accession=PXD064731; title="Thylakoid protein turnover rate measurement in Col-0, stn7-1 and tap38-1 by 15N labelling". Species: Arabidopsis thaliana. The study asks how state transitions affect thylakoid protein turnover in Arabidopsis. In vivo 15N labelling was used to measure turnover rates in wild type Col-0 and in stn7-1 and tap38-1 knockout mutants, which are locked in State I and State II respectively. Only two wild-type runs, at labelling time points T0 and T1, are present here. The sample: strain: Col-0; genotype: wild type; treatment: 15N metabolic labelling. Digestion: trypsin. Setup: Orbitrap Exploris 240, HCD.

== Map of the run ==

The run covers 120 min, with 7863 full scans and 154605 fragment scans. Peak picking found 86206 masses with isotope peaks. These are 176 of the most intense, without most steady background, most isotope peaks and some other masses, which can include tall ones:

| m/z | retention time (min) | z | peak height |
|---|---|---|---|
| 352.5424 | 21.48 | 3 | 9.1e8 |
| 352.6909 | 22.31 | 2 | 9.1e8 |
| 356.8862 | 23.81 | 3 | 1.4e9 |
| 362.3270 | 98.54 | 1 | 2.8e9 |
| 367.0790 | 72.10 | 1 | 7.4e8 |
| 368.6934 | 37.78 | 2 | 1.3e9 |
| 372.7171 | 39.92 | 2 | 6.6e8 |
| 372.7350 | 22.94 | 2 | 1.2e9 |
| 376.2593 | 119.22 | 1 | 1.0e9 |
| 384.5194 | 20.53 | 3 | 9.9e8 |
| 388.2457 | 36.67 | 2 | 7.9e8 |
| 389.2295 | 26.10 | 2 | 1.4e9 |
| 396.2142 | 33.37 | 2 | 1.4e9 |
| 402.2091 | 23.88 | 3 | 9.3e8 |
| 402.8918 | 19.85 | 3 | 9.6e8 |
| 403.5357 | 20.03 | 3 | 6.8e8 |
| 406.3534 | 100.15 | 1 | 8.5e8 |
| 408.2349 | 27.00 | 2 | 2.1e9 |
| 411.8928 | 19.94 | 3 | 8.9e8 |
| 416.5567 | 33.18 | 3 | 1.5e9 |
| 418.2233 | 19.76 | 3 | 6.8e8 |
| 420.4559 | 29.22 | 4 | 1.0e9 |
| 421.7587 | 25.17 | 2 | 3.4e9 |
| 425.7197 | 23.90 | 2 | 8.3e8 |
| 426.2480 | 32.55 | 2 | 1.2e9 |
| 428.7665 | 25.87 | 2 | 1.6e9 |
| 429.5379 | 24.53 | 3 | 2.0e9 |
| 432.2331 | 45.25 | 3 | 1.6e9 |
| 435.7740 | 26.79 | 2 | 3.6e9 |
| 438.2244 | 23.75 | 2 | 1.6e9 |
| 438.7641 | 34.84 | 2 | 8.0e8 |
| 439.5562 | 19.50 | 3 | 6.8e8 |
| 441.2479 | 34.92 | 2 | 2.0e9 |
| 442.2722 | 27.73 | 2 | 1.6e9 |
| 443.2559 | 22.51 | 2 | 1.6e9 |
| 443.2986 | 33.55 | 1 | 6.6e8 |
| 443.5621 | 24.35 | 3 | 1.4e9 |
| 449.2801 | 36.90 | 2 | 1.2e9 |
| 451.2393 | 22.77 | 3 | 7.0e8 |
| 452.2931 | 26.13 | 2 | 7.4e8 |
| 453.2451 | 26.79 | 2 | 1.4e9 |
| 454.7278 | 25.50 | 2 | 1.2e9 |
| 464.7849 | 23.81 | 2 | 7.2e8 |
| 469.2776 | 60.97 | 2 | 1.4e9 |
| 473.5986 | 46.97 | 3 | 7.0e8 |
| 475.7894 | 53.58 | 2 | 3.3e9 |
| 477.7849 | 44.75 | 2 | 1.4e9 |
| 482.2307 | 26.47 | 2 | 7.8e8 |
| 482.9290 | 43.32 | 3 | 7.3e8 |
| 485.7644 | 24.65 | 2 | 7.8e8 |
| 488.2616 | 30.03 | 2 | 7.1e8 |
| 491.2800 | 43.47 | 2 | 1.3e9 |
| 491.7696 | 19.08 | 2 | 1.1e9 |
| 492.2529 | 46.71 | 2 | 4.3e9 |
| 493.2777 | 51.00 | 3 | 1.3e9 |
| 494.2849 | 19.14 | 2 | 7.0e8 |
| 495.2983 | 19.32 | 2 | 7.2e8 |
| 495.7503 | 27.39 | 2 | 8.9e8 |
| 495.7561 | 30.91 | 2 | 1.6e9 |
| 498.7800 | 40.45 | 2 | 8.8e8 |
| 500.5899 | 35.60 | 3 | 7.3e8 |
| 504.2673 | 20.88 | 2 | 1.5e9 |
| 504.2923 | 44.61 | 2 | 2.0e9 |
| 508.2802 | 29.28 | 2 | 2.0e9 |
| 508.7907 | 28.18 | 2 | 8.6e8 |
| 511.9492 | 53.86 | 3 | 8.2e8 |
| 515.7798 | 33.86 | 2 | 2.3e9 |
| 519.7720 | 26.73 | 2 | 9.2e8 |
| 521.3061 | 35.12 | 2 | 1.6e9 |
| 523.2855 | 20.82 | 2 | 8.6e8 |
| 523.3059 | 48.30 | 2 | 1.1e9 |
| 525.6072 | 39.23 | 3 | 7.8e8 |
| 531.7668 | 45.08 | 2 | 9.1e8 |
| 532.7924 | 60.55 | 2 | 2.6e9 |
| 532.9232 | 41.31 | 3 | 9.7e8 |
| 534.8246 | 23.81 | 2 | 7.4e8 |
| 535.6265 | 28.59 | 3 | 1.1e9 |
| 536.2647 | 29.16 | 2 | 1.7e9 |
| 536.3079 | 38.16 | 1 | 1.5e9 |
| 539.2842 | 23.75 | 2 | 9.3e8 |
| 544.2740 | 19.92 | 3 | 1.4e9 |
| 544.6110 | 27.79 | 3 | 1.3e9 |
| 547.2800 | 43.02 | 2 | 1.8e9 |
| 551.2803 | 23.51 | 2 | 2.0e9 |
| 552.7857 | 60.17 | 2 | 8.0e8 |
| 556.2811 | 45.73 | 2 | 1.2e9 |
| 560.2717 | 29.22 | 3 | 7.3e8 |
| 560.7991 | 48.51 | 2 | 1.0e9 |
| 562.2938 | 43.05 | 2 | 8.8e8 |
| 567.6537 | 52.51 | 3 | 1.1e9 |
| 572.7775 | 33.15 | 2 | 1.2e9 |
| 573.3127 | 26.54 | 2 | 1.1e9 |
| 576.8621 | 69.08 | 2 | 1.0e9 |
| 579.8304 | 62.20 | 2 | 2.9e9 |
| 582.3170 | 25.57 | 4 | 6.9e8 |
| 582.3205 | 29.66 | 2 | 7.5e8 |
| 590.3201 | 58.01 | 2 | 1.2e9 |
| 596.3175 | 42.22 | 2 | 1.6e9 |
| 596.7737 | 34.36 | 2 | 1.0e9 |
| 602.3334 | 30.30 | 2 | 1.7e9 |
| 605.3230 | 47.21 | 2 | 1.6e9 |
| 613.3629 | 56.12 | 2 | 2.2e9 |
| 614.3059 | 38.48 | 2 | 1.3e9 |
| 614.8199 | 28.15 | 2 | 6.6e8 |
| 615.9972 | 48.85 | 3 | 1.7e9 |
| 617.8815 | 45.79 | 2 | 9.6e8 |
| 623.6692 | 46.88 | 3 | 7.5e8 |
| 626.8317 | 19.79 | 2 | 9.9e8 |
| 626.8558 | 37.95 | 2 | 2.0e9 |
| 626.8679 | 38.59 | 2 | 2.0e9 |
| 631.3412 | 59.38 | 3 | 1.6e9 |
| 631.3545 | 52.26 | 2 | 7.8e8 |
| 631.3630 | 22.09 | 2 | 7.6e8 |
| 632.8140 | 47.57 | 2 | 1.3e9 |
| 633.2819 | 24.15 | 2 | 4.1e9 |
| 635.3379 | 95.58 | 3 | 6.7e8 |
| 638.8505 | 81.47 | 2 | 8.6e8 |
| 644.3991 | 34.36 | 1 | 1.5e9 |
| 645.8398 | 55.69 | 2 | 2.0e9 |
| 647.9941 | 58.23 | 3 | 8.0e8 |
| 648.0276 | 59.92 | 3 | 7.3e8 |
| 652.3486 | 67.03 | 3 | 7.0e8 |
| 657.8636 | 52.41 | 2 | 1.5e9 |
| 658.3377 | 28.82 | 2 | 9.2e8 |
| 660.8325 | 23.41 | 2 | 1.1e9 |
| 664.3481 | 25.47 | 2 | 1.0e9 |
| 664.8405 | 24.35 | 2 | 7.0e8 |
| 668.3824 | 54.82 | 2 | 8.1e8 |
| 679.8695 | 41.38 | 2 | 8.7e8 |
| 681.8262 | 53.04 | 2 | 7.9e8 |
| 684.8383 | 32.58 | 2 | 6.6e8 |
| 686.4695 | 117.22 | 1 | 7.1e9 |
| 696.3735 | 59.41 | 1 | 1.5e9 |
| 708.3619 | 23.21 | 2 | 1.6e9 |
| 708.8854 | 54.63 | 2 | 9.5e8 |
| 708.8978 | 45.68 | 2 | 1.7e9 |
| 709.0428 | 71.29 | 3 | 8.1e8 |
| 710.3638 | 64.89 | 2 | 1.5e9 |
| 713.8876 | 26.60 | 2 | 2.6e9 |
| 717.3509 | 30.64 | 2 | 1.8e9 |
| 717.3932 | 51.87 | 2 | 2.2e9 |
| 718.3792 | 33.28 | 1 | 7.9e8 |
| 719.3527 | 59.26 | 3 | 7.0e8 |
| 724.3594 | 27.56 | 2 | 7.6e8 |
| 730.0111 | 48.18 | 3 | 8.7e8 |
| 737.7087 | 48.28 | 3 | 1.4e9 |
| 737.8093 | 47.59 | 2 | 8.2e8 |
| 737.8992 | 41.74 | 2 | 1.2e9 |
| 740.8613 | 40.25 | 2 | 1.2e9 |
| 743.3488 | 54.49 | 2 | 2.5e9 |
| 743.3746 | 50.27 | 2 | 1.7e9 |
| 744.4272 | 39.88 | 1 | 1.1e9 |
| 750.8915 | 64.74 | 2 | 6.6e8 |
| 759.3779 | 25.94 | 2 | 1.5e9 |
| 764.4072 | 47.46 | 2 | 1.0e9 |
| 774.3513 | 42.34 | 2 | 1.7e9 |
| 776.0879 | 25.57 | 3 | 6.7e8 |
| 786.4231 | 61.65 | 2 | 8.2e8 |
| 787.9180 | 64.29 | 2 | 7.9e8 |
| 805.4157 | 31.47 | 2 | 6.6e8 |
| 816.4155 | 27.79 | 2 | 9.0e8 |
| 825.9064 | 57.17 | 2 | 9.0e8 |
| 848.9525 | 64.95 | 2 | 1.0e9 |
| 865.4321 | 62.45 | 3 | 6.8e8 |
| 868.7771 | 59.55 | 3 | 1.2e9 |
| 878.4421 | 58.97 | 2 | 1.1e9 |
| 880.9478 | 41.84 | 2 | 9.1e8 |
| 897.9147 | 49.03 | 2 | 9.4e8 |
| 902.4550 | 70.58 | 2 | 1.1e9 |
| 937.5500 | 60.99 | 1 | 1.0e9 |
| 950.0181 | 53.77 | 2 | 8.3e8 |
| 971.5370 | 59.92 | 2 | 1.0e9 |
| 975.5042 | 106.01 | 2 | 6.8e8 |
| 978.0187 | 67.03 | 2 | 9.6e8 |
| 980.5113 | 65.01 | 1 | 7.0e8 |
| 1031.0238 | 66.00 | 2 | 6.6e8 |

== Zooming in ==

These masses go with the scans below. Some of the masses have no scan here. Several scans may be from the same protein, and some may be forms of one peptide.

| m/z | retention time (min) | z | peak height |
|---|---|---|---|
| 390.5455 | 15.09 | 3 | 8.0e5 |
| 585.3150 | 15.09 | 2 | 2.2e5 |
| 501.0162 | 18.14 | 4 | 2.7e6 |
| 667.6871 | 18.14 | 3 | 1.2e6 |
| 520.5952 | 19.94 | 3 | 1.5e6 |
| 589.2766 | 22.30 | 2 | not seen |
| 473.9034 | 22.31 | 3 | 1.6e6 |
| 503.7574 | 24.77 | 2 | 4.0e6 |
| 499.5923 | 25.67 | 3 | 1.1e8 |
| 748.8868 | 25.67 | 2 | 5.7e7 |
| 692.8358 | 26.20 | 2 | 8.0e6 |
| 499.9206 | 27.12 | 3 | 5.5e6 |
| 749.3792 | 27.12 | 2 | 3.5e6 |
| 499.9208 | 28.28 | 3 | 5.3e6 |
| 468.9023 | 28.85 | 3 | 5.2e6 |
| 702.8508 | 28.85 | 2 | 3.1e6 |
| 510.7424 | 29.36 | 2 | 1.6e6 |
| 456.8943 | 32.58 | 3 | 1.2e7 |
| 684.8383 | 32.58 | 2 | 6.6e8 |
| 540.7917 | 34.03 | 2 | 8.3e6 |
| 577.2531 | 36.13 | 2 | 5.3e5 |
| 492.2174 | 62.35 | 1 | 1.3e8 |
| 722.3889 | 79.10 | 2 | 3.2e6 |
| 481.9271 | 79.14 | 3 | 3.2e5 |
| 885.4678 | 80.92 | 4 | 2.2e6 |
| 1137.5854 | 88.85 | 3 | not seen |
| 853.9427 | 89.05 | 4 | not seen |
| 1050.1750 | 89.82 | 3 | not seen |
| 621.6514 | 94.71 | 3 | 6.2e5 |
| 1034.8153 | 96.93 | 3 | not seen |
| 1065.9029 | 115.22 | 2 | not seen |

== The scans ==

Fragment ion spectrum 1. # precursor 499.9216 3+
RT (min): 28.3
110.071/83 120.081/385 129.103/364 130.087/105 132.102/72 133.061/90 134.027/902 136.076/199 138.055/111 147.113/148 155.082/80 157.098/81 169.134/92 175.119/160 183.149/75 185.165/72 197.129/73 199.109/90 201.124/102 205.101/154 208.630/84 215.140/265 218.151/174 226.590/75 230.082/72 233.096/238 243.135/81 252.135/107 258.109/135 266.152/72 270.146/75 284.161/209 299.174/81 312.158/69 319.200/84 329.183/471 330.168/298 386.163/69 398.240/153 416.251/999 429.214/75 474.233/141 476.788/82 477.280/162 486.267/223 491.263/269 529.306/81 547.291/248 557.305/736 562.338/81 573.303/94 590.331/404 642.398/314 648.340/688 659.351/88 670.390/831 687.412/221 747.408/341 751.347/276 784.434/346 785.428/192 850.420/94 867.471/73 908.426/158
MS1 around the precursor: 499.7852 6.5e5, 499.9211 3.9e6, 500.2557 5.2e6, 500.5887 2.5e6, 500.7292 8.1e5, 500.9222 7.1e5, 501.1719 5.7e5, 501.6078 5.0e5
Best match: KYAQVC[Carbamidomethyl]VTMPTAK via the M+1 peak (low); alternatively KYAQ[Deamidated]VC[Carbamidomethyl]VTMPTAK (very low)
Deamidation and a 13C precursor both add about 1 Da.
Fragments explained for the first candidate: y1 147.113; y2 218.151; y3 319.200; y4 416.251; y4++ 208.630; y5 547.291; y6 648.340; y7 747.408; b4 491.263; b5 590.331; y1-H2O 129.103; y1-NH3 130.087; y2-NH3 201.124; y4-H2O 398.240; b4-NH3 474.233; b5-NH3 573.303; a5 562.338; int PTA-H2O 252.135; int PTA 270.146; int AQV 299.174; immonium Y 136.076

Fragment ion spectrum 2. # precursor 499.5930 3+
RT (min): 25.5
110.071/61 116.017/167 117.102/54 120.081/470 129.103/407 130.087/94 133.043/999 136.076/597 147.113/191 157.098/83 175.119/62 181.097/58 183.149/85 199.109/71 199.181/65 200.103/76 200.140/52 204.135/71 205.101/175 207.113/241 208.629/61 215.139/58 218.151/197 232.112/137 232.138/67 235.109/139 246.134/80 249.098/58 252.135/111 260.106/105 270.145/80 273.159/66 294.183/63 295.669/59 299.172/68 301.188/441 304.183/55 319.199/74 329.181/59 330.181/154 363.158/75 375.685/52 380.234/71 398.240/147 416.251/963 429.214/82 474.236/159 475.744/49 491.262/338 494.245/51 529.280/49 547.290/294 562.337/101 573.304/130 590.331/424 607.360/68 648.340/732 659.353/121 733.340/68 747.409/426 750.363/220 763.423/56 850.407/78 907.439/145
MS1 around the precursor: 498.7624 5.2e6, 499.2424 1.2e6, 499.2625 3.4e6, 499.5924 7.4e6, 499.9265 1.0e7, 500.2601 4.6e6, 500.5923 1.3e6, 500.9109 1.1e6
Best match: KYAQVC[Carbamidomethyl]VTMPTAK (very high)
Peaks accounted for: y1 147.113; y2 218.151; y3 319.199; y4 416.251; y4++ 208.629; y5 547.290; y6 648.340; y7 747.409; y8 907.439; b4 491.262; b4++ 246.134; b5 590.331; b5++ 295.669; b6 750.363; b6++ 375.685; b8++ 475.744; y1-H2O 129.103; y1-NH3 130.087; y2-H2O 200.140; y3-H2O 301.188; y4-H2O 398.240; y5-H2O 529.280; b4-NH3 474.236; b5-NH3 573.304; b6-NH3 733.340; a5 562.337; int PT-H2O 181.097; int PT 199.109; int AQ 200.103; int YA-CO 207.113; int VC[Carbamidomethyl]-CO 232.112; int YA 235.109; int PTA-H2O 252.135; int VC[Carbamidomethyl] 260.106; int PTA 270.145; int AQV 299.172; int VTMP 429.214; immonium C(cam) 133.043; immonium Y 136.076

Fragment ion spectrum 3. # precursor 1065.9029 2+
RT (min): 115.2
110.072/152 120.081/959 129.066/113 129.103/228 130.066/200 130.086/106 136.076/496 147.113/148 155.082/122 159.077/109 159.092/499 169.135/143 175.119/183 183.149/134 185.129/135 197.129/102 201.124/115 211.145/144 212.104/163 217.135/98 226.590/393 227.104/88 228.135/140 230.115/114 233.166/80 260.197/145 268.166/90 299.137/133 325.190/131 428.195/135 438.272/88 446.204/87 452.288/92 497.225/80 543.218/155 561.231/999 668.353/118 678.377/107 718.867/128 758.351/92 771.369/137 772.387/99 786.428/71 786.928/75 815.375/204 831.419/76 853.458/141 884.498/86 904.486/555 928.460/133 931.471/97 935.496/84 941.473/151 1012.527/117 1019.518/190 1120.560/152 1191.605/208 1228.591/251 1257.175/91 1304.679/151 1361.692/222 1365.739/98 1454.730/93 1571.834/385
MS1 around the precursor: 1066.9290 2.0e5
Best match: unidentified

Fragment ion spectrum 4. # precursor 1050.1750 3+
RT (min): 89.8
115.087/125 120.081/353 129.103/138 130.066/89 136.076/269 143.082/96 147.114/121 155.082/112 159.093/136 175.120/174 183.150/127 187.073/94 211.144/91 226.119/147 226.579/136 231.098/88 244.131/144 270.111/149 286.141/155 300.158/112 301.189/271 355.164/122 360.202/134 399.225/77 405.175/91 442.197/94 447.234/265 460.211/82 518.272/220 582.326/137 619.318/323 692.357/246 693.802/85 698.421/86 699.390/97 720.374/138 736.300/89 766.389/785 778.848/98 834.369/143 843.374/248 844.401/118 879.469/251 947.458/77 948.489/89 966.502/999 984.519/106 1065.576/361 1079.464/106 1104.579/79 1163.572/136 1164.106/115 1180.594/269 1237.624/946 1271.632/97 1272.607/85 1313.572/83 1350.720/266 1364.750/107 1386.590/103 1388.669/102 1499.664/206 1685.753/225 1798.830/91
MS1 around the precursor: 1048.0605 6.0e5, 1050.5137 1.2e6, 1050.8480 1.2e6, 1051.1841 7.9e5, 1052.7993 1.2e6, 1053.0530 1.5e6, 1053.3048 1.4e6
Best match: AATESFTDYREDIGEILGDVSIFTASGQR (very high)
Peaks accounted for: y1 175.120; y3 360.202; y4 447.234; y5 518.272; y6 619.318; y7 766.389; y8 879.469; y9 966.502; y10 1065.576; y11 1180.594; y12 1237.624; y13 1350.720; y21++ 1163.572; y23++ 1271.632; y25++ 1388.669; b2 143.082; b3 244.131; b5 460.211; b12 1386.590; b12++ 693.802; b13 1499.664; b14++ 778.848; b15 1685.753; b15++ 843.374; b16 1798.830; y9-H2O 948.489; b3-H2O 226.119; b4-H2O 355.164; b5-H2O 442.197; b15-H2O++ 834.369; b17-H2O++ 947.458; a2 115.087; int GE 187.073; int TE 231.098; int DIG 286.141; int IGE 300.158; int ILGD 399.225; immonium F 120.081; immonium Y 136.076

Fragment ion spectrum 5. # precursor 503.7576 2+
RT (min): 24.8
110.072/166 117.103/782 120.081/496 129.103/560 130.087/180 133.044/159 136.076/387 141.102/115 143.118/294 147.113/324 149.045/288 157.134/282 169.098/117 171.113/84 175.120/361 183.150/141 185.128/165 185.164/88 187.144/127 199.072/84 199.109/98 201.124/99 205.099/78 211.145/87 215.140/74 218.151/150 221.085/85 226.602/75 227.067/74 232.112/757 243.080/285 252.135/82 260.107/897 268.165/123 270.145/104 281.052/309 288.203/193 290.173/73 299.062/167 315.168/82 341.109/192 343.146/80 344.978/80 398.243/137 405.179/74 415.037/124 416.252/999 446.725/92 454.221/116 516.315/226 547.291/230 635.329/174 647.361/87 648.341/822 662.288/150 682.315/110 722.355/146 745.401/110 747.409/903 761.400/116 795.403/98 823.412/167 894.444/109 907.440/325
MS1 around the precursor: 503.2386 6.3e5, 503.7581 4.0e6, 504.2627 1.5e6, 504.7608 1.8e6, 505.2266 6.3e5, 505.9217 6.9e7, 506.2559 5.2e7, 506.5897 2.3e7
Relative to scan 2, the neutral mass is about 490.26 Da lighter. The peaks in common include scan 2's y1, y2, y4, y5, y6, y7 and y8. Shifted by that mass: scan 2's b6 to 260.107 (b2 here).
Best match: VC[Carbamidomethyl]VTMPTAK (very high)
Peaks accounted for: y1 147.113; y2 218.151; y4 416.252; y5 547.291; y6 648.341; y7 747.409; y8 907.440; y8++ 454.221; b2 260.107; y1-H2O 129.103; y1-NH3 130.087; y2-NH3 201.124; y4-H2O 398.243; a2 232.112; int PT-CO 171.113; int PT 199.109; int PTA-H2O 252.135; int PTA 270.145; immonium C(cam) 133.044

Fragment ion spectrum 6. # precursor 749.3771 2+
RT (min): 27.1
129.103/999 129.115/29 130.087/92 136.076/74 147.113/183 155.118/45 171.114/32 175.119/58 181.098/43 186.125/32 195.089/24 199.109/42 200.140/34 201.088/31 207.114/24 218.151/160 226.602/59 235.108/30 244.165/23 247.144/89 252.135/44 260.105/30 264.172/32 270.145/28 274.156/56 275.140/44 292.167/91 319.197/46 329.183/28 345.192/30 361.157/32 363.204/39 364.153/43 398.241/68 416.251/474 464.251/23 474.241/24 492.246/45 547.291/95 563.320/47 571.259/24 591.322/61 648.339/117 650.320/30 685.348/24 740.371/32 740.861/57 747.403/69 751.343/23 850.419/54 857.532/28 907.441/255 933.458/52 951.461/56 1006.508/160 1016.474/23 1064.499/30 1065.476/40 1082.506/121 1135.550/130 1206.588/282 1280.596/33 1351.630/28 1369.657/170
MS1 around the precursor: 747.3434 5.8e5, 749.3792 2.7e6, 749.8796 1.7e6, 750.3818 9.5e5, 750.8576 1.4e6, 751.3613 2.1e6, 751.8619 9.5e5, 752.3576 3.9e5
Compared with scan 2, the neutral mass is about 0.98 Da heavier. Shared peaks include scan 2's y1, y2, y3, y4, y5, y6, y7 and y8. Moved by the same mass: scan 2's b4 to 492.246, b5 to 591.322, b6 to 751.343.
Best match: KYAQ[Deamidated]VC[Carbamidomethyl]VTMPTAK (very high)
Peaks accounted for: y1 147.113; y2 218.151; y3 319.197; y4 416.251; y5 547.291; y6 648.339; y7 747.403; y8 907.441; y9 1006.508; y10 1135.550; y11 1206.588; y12 1369.657; b2 292.167; b3 363.204; b4 492.246; b5 591.322; b6 751.343; b7 850.419; b8 951.461; b9 1082.506; b11 1280.596; b12 1351.630; y1-H2O 129.103; y1-NH3 130.087; y2-H2O 200.140; y4-H2O 398.241; b2-H2O 274.156; b2-NH3 275.140; b3-H2O 345.192; b4-H2O 474.241; b8-H2O 933.458; b9-H2O 1064.499; b9-NH3 1065.476; a2 264.172; a4 464.251; a5 563.320; prec-H2O++ 740.371; prec-NH3++ 740.861; int PT-CO 171.114; int PT-H2O 181.098; int PT 199.109; int AQ[Deamidated] 201.088; int YA-CO 207.114; int YA 235.108; int PTA-H2O 252.135; int VC[Carbamidomethyl] 260.105; int PTA 270.145; int C[Carbamidomethyl]VT 361.157; int YAQ[Deamidated] 364.153; immonium Y 136.076

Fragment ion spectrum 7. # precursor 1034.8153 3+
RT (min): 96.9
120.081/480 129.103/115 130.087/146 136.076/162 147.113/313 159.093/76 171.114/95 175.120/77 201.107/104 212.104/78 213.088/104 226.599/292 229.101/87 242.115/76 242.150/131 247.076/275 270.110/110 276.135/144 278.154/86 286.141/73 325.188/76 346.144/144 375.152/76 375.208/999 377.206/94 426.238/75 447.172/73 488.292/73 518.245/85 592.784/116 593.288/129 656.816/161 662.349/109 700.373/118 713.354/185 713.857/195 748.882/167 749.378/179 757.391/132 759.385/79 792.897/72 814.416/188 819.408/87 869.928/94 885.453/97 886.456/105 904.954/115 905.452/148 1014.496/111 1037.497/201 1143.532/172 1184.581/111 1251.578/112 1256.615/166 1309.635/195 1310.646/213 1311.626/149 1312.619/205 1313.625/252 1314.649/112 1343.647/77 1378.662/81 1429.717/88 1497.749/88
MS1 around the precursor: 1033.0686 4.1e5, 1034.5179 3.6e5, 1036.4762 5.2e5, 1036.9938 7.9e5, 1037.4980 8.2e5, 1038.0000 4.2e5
Best match: none found

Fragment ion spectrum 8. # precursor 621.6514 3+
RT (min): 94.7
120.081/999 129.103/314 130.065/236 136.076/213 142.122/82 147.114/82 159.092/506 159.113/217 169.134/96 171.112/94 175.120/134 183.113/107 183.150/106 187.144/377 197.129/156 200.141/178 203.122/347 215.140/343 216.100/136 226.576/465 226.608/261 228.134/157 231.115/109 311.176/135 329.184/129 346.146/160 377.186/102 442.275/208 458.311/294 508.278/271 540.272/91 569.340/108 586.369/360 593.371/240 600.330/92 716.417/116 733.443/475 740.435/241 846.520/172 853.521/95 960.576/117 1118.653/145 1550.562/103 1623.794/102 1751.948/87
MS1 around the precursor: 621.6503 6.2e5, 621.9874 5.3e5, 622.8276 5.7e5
Best match: MVDAWGGWNLFQGLLR (very high)
Peaks accounted for: y1 175.120; y4 458.311; y5 586.369; y6 733.443; y7 846.520; y8 960.576; b2 231.115; b3 346.146; y5-NH3 569.340; y6-NH3 716.417; a2 203.122; int GL 171.112; int NL-CO 200.141; int NL 228.134; immonium F 120.081; immonium W 159.092

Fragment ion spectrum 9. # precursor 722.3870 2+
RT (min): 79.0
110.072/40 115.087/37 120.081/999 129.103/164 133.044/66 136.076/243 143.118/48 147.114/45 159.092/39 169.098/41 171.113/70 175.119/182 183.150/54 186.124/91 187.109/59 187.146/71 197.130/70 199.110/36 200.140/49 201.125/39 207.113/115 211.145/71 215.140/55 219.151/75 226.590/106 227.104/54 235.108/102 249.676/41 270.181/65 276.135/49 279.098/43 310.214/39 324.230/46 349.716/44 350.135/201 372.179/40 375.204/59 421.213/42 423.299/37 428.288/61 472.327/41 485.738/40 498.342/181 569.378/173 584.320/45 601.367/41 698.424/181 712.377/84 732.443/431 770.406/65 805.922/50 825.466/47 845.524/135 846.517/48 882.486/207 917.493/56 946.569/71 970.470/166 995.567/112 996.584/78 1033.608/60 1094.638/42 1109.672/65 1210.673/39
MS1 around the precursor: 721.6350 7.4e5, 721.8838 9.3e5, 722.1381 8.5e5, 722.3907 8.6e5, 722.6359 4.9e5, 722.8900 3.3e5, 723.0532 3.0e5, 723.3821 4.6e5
Best match: AYDVLGLYFGLGR (very high)
Peaks accounted for: y1 175.119; y6 712.377; y7 825.466; y8 882.486; y9 995.567; y10 1094.638; b2 235.108; b3 350.135; a2 207.113; int VLG 270.181; int FGLG 375.204; immonium F 120.081; immonium Y 136.076

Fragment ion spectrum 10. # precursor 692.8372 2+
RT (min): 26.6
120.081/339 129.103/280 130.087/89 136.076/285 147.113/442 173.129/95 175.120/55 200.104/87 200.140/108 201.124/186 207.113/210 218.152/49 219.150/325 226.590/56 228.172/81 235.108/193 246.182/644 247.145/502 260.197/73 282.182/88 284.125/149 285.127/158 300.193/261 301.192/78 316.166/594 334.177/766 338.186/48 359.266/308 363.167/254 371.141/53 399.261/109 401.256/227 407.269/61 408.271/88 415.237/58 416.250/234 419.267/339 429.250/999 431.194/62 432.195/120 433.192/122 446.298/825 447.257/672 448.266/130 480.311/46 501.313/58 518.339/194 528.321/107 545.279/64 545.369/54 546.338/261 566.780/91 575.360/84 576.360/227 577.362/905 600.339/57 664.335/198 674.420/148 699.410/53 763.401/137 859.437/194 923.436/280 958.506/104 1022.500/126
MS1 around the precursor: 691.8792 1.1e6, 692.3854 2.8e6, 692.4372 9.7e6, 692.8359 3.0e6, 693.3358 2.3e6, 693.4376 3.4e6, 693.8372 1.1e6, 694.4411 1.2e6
Relative to scan 2, this peptide measures about 112.10 Da lighter. Recurring here: scan 2's y1, y2 and y4.
Best match: YAQVC[Carbamidomethyl]VTM[Oxidation]PTAK (very high)
Peaks accounted for: y1 147.113; y2 218.152; y4 416.250; y6 664.335; y7 763.401; y8 923.436; y9 1022.500; b2 235.108; b3 363.167; y1-H2O 129.103; y1-NH3 130.087; y2-H2O 200.140; y2-NH3 201.124; y3-H2O 301.192; y5-H2O 545.279; y6-CH4SO 600.339; y7-CH4SO 699.410; y8-CH4SO 859.437; y9-CH4SO 958.506; y10-H2O++ 566.780; a2 207.113; immonium Y 136.076

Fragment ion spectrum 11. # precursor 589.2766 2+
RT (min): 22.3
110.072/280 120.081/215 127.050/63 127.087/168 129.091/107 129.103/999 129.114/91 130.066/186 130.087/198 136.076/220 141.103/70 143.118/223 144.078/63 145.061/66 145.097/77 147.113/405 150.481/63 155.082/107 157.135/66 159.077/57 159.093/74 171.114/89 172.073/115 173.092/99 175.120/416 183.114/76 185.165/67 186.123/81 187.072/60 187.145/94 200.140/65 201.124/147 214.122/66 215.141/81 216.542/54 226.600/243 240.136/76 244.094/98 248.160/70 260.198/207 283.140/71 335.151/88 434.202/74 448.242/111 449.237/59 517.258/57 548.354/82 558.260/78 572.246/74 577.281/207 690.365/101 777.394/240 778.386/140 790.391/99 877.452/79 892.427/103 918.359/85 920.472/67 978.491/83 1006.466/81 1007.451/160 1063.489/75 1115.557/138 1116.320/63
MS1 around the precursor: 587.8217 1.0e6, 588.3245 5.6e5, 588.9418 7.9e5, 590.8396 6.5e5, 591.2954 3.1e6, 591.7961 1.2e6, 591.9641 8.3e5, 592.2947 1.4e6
Best match: NGNDSLEIC[Carbamidomethyl]R (high)
Peaks accounted for: y1 175.120; y2 335.151; y3 448.242; y4 577.281; y5 690.365; y6 777.394; y7 892.427; y8 1006.466; y9 1063.489; b2 172.073; a2 144.078; immonium R 129.114

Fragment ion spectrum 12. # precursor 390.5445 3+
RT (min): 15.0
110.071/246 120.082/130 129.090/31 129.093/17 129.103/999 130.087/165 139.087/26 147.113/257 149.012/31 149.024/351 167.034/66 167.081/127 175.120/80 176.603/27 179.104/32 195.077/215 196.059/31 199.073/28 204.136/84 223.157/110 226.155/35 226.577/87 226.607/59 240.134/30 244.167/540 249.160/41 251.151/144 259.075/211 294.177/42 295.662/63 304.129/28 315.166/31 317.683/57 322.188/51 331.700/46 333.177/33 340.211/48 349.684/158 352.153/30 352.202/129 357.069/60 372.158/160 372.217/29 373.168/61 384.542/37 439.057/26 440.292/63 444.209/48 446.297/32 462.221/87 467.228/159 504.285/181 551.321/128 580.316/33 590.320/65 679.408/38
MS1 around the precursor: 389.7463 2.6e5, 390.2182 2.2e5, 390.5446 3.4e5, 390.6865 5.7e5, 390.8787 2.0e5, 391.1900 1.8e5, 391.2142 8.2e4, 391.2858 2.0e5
Best match: HLTDLKEEGK (very high)
Peaks accounted for: y1 147.113; y2 204.136; y3 333.177; y4 462.221; y5 590.320; y5++ 295.662; b2 251.151; b3 352.202; b3++ 176.603; b4 467.228; b5 580.316; y1-H2O 129.103; y1-NH3 130.087; y3-H2O 315.166; y4-H2O 444.209; a2 223.157; prec-H2O+++ 384.542; immonium H 110.071

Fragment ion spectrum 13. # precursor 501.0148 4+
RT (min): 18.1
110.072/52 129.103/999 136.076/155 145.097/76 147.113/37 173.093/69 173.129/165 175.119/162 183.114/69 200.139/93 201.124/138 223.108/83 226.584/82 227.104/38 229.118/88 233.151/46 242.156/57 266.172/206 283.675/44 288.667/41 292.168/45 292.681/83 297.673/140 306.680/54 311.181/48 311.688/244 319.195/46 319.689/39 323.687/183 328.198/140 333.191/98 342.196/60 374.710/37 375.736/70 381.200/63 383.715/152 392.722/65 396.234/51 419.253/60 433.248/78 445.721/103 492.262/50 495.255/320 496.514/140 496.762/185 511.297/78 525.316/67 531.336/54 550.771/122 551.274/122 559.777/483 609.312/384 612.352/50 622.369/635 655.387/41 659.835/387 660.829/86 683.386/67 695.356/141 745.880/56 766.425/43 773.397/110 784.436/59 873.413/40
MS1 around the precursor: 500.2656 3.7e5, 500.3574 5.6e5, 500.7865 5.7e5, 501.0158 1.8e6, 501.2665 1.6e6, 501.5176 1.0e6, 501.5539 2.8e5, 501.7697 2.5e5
Best match: RKPETATVEVEDDSIRR (very high)
Peaks accounted for: y1 175.119; y4 531.336; y4++ 266.172; y5++ 323.687; y6++ 381.200; y7++ 445.721; y8++ 495.255; y9++ 559.777; y10++ 609.312; y11++ 659.835; y12++ 695.356; y13++ 745.880; b4 511.297; b5 612.352; b5++ 306.680; b6 683.386; b6++ 342.196; b7 784.436; b7++ 392.722; y7-NH3 873.413; y9-H2O++ 550.771; b5-H2O++ 297.673; b6-H2O++ 333.191; b7-H2O 766.425; b7-H2O++ 383.715; b8-H2O++ 433.248; a6 655.387; prec-H2O++++ 496.514; prec-NH3++++ 496.762; int TA-CO 145.097; int TA 173.093; int TV-CO 173.129; int TV-H2O 183.114; int TV 201.124; int PE 227.104; int VE 229.118; y9-H2O++ M+1 551.274

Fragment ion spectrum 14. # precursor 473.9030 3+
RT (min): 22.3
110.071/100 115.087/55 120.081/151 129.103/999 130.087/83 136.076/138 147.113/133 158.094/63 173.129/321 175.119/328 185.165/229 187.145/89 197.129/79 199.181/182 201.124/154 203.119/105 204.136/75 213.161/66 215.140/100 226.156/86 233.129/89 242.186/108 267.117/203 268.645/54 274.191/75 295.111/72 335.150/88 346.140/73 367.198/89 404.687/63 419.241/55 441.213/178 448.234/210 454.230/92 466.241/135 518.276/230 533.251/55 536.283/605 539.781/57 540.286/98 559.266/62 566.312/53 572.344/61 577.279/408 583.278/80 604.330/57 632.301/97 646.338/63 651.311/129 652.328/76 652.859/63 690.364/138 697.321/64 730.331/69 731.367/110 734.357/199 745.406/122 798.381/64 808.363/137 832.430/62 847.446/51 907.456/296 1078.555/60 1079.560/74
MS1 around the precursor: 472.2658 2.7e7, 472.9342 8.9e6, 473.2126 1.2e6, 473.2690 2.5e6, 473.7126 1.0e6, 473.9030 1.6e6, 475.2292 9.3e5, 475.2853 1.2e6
Against scan 11, the neutral mass is about 242.15 Da heavier. Shared peaks include scan 11's y1, y2, y3, y4 and y5.
Best match: LKN[Deamidated]GNDSLEIC[Carbamidomethyl]R (moderate); alternatively LKNGN[Deamidated]DSLEIC[Carbamidomethyl]R (very low)
Too few site-determining ions to place the modification firmly.
Fragments explained for the first candidate: y1 175.119; y2 335.150; y3 448.234; y4 577.279; y5 690.364; b2 242.186; b7 730.331; y1-NH3 158.094; y4-H2O 559.266

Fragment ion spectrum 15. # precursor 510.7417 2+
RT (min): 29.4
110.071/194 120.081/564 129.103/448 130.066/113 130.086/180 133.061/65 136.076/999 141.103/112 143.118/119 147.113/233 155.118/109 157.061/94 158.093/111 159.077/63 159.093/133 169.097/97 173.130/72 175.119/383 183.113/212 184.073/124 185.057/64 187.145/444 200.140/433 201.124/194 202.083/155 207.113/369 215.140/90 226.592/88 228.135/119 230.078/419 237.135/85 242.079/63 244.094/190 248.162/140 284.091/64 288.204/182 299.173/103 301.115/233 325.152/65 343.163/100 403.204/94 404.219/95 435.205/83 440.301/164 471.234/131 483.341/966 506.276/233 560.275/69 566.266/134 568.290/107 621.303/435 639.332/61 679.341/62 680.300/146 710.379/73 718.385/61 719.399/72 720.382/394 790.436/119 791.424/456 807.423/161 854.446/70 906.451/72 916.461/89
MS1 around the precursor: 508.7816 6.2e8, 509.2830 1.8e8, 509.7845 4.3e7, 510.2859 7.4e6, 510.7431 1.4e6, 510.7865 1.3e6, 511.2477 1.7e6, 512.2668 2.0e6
Best match: NDAVDSMLR (very high)
Peaks accounted for: y1 175.119; y2 288.204; y4 506.276; y5 621.303; b2 230.078; b3 301.115; y1-NH3 158.093; b3-NH3 284.091; a2 202.083

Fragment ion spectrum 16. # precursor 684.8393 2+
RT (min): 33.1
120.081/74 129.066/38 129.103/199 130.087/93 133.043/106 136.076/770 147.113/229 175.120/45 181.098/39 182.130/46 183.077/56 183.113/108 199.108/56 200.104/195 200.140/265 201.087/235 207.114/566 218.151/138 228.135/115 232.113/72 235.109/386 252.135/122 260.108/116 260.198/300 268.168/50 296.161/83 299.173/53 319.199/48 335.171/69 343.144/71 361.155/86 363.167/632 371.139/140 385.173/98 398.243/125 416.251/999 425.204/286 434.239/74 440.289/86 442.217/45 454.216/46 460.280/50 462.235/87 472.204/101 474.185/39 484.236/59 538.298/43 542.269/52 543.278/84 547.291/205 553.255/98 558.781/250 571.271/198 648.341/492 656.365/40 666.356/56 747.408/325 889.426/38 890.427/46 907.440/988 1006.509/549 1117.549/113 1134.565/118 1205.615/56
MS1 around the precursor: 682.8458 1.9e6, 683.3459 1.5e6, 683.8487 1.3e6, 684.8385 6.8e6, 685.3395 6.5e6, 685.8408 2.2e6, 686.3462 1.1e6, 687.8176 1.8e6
Against scan 10, the neutral mass is about 16.00 Da lighter. Recurring here: that scan's b2, b3, y1, y2 and y4. Shifted by that mass: scan 10's y6 to 648.341, y7 to 747.408, y8 to 907.440, y9 to 1006.509.
Best match: YAQVC[Carbamidomethyl]VTMPTAK (very high)
Peaks accounted for: y1 147.113; y2 218.151; y3 319.199; y4 416.251; y5 547.291; y6 648.341; y7 747.408; y8 907.440; y9 1006.509; y10 1134.565; y11 1205.615; b2 235.109; b3 363.167; b4 462.235; y1-H2O 129.103; y1-NH3 130.087; y2-H2O 200.140; y4-H2O 398.243; y8-H2O 889.426; y10-NH3 1117.549; y10-H2O++ 558.781; a2 207.114; a3 335.171; a4 434.239; int PT-H2O 181.098; int PT 199.108; int AQ 200.104; int QV 228.135; int VC[Carbamidomethyl]-CO 232.113; int VC[Carbamidomethyl] 260.108; int AQV 299.173; int C[Carbamidomethyl]VT-H2O 343.144; int C[Carbamidomethyl]VT 361.155; immonium C(cam) 133.043; immonium Y 136.076

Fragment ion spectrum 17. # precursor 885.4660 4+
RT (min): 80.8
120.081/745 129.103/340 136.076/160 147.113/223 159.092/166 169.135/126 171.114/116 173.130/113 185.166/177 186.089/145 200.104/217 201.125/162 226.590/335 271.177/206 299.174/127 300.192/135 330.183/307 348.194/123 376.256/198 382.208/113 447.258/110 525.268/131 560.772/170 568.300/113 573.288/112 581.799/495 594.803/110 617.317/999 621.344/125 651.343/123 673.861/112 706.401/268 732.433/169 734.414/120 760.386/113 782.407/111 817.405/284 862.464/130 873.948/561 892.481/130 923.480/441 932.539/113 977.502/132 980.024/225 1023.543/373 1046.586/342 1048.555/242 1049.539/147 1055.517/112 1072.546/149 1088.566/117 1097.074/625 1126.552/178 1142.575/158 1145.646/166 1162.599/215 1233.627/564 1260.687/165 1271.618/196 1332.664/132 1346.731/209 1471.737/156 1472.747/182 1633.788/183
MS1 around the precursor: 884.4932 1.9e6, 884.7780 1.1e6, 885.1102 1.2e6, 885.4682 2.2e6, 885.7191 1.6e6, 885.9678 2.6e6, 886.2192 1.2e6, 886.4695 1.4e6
Best match: LGLAEHIQDANAIFSLVLDEEDVNSIQEVTKK (very high)
Peaks accounted for: y1 147.113; y3 376.256; y6 732.433; y8 932.539; y9 1046.586; y10 1145.646; y11 1260.687; y14 1633.788; y14++ 817.405; y15++ 873.948; y16++ 923.480; y17++ 980.024; y18++ 1023.543; y19++ 1097.074; y31+++ 1142.575; b2 171.114; b6 621.344; b7 734.414; b9 977.502; b10 1048.555; b11 1162.599; b11++ 581.799; b12 1233.627; b12++ 617.317; b13 1346.731; b13++ 673.861; y1-H2O 129.103; y19-NH3++ 1088.566; b11-NH3++ 573.288; b15-NH3++ 782.407; int SL-CO 173.130; int AN 186.089; int SL 201.125; int NAI 299.174; int SLV 300.192; int IFS-H2O 330.183; int IFS 348.194; immonium F 120.081

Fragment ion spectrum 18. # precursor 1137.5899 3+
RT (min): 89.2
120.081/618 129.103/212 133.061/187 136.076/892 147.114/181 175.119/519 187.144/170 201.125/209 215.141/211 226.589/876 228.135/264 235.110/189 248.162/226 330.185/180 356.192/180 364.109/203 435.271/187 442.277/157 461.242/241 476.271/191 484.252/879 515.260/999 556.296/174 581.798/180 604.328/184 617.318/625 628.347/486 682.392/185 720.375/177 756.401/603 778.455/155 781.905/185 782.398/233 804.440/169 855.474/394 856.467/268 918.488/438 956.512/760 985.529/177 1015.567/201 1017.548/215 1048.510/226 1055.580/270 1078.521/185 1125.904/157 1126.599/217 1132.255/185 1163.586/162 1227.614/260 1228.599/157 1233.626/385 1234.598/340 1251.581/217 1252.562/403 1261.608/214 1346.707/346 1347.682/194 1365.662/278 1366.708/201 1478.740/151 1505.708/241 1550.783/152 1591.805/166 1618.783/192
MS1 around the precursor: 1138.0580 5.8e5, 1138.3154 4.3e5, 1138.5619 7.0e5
Relative to scan 17, the neutral mass is about 128.09 Da lighter. Shared peaks include that scan's b11++, b12, b12++, b13 and y1. Shifted by that mass: that scan's y3 to 248.162 (y2 here), y8 to 804.440 (y7 here), y9 to 918.488 (y8 here), y10 to 1017.548 (y9 here), y14 to 1505.708 (y13 here).
Best match: LGLAEHIQDANAIFSLVLDEEDVNSIQEVTK (high)
Peaks accounted for: y1 147.114; y2 248.162; y4 476.271; y5 604.328; y7 804.440; y8 918.488; y9 1017.548; y11 1261.608; y13 1505.708; y14 1618.783; b11++ 581.798; b12 1233.626; b12++ 617.318; b13 1346.707; b25++ 1347.682; y1-H2O 129.103; b15-H2O++ 781.905; b15-NH3++ 782.398; immonium F 120.081

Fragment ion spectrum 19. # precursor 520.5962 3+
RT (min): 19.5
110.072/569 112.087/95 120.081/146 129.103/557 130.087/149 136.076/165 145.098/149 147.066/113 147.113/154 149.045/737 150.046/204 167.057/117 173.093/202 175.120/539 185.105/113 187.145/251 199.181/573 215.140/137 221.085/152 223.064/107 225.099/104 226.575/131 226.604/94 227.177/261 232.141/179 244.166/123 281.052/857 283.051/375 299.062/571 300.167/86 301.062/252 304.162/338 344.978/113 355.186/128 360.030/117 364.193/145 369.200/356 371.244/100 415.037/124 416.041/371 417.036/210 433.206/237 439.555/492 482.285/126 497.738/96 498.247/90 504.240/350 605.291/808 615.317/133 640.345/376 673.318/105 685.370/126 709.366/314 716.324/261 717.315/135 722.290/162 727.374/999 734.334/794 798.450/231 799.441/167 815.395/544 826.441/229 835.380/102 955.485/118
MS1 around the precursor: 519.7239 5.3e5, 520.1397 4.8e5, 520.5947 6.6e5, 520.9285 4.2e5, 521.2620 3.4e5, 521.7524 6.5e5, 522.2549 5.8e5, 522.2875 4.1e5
Best match: TLRPGDSVETAEER (very high)
Peaks accounted for: y1 175.120; y2 304.162; y3 433.206; y4 504.240; y5 605.291; y6 734.334; y12++ 673.318; b2 215.140; b3 371.244; b6 640.345; b7 727.374; b7++ 364.193; b8 826.441; b9 955.485; y6-H2O 716.324; y6-NH3 717.315; y7-H2O 815.395; b7-H2O 709.366; b7-H2O++ 355.186; a2 187.145; a8 798.450; int TA-CO 145.098; int TA 173.093; immonium R-NH3 112.087

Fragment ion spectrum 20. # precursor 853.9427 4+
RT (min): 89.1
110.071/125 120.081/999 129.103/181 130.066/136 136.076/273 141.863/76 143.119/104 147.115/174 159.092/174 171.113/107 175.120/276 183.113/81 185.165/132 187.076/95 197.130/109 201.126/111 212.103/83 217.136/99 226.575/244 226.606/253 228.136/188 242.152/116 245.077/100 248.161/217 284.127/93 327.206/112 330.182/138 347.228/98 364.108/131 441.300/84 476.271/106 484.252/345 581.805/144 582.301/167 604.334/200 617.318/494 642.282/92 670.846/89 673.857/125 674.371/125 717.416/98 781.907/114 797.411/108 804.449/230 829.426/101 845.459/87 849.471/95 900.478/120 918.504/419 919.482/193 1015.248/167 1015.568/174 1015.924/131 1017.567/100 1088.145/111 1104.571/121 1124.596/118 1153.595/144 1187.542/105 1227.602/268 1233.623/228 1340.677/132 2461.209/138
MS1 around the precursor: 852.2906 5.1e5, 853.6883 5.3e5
Best match: LGLAEHIQDANAIFSLVLDEEDVNSIQEVTK via the M+2 peak (high)
Peaks accounted for: y1 147.115; y2 248.161; y3 347.228; y4 476.271; y5 604.334; y6 717.416; y7 804.449; y8 918.504; y9 1017.567; b2 171.113; b11++ 581.805; b12 1233.623; b12++ 617.318; b13++ 673.857; y1-H2O 129.103; y8-H2O 900.478; b8-NH3 845.459; b15-H2O++ 781.907; a2 143.119; int IQ 242.152; int DE 245.077; immonium H 110.071; immonium F 120.081; b11++ M+1 582.301

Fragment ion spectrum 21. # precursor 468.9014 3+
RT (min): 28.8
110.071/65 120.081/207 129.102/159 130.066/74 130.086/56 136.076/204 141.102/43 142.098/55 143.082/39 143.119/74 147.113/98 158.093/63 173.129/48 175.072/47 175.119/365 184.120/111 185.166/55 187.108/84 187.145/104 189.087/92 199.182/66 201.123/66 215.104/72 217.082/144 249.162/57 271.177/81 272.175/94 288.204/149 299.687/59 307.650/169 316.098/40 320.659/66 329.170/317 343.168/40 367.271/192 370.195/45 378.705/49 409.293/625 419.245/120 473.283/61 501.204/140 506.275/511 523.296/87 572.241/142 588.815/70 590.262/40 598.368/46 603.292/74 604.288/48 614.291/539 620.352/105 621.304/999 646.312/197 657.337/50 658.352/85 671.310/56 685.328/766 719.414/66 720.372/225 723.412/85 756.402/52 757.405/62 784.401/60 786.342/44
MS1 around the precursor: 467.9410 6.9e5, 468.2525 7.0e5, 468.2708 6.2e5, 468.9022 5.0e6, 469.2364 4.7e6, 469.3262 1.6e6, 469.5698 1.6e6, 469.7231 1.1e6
Compared with scan 15, the neutral mass is about 384.21 Da heavier. Recurring here: scan 15's y1, y2, y4 and y5. Shifted by that mass: that scan's b2 to 614.291 (b5 here), b3 to 685.328 (b6 here).
Best match: IDRNDAVDSMLR (very high)
Peaks accounted for: y1 175.119; y2 288.204; y3 419.245; y4 506.275; y5 621.304; y6 720.372; y11++ 646.312; b5 614.291; b5++ 307.650; b6 685.328; b6++ 343.168; b7 784.401; y1-NH3 158.093; y2-NH3 271.177; y5-H2O 603.292; a2 201.123; a6 657.337; a7 756.402; int VD-CO 187.108; int VD 215.104; int DRND 501.204

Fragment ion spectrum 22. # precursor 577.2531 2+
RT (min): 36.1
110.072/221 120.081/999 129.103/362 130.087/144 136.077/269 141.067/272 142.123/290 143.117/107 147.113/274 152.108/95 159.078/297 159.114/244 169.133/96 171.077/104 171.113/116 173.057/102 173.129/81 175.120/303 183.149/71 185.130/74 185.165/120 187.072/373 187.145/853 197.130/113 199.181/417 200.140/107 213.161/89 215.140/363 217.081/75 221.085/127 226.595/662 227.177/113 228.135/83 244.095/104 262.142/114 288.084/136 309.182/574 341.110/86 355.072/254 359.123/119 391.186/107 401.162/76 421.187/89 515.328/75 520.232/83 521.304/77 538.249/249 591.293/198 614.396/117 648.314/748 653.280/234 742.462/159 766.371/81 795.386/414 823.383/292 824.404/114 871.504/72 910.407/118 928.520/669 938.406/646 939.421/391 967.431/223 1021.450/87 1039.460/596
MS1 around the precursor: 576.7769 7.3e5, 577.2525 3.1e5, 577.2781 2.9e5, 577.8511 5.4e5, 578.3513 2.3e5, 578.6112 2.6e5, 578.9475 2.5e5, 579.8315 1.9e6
Best match: ADGDFGGIMDR (very high)
Peaks accounted for: y1 175.120; y3 421.187; y5 591.293; y6 648.314; y7 795.386; y8 910.407; y9 967.431; b2 187.072; b3 244.095; b4 359.123; b4-H2O 341.110; a2 159.078; int GGI 228.135; int DGD 288.084; immonium F 120.081

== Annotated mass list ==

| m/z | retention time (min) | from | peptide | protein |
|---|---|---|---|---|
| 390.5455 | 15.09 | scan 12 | HLTDLKEEGK | hypothetical protein (A0A7G2EEC1) |
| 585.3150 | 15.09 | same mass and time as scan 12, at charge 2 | HLTDLKEEGK | hypothetical protein (A0A7G2EEC1) |
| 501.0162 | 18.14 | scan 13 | RKPETATVEVEDDSIRR | hypothetical protein (A0A7G2EPN7) |
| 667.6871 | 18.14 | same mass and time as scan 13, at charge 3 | RKPETATVEVEDDSIRR | hypothetical protein (A0A7G2EPN7) |
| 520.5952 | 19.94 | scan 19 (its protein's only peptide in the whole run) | TLRPGDSVETAEER | Cytochrome C oxidase subunit (A0A1P8AZJ4) (rests on one peptide) |
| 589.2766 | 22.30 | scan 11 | NGNDSLEIC[Carbamidomethyl]R | hypothetical protein (A0A7G2EEC1) |
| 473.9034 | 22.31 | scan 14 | LKN[Deamidated]GNDSLEIC[Carbamidomethyl]R (site uncertain) | hypothetical protein (A0A7G2EEC1) |
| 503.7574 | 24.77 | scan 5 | VC[Carbamidomethyl]VTMPTAK | PSBT |
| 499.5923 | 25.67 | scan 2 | KYAQVC[Carbamidomethyl]VTMPTAK | PSBT |
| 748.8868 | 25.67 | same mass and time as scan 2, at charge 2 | KYAQVC[Carbamidomethyl]VTMPTAK | PSBT |
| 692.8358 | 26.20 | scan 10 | YAQVC[Carbamidomethyl]VTM[Oxidation]PTAK | PSBT |
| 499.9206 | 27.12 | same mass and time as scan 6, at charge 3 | KYAQ[Deamidated]VC[Carbamidomethyl]VTMPTAK | PSBT |
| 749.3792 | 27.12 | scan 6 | KYAQ[Deamidated]VC[Carbamidomethyl]VTMPTAK | PSBT |
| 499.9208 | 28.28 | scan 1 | KYAQVC[Carbamidomethyl]VTMPTAK via the M+1 peak (only a guess) | PSBT, if the peptide is right |
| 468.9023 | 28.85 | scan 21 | IDRNDAVDSMLR | hypothetical protein (A0A7G2EEC1) |
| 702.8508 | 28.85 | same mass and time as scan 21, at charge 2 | IDRNDAVDSMLR | hypothetical protein (A0A7G2EEC1) |
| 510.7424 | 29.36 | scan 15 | NDAVDSMLR | hypothetical protein (A0A7G2EEC1) |
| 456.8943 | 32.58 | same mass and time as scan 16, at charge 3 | YAQVC[Carbamidomethyl]VTMPTAK | PSBT |
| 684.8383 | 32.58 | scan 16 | YAQVC[Carbamidomethyl]VTMPTAK | PSBT |
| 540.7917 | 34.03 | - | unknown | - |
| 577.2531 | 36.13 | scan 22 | ADGDFGGIMDR | hypothetical protein (A0A7G2EPN7) |
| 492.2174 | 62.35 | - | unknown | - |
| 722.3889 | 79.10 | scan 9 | AYDVLGLYFGLGR | Thioredoxin superfamily protein (Q8L5Y8) |
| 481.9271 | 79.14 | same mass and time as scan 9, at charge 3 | AYDVLGLYFGLGR | Thioredoxin superfamily protein (Q8L5Y8) |
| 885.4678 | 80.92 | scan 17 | LGLAEHIQDANAIFSLVLDEEDVNSIQEVTKK | hypothetical protein (A0A7G2EEC1) |
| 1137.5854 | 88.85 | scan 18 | LGLAEHIQDANAIFSLVLDEEDVNSIQEVTK | hypothetical protein (A0A7G2EEC1) |
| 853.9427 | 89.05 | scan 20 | LGLAEHIQDANAIFSLVLDEEDVNSIQEVTK via the M+2 peak | hypothetical protein (A0A7G2EEC1) |
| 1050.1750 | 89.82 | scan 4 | AATESFTDYREDIGEILGDVSIFTASGQR | Thioredoxin superfamily protein (Q8L5Y8) |
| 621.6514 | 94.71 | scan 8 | MVDAWGGWNLFQGLLR | hypothetical protein (A0A7G2EEC1) |
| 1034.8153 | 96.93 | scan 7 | unknown | - |
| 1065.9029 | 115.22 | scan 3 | unknown | - |

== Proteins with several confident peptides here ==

- Scans 2, 5, 6, 10 and 16: 3 peptides of Photosystem II 5 kDa protein, chloroplastic (PSBT, Q39195). These scans cover residues 87-99 of its 103 residues. Scan 1 may belong here too.
- Scans 4 and 9: 2 peptides of Thioredoxin superfamily protein (At5g65840, Q8L5Y8). These scans cover residues 76-104 and 185-197 of its 275 residues.
- Scans 8, 11, 12, 14, 15, 17, 18, 20 and 21: 8 peptides of hypothetical protein (AT9943_LOCUS7852, A0A7G2EEC1). These scans cover residues 49-60, 75-86, 182-191, 284-299 and 335-366 of its 2252 residues.
- Scans 13 and 22: 2 peptides of hypothetical protein (AT9943_LOCUS12050, A0A7G2EPN7). These scans cover residues 67-83 and 253-263 of its 874 residues.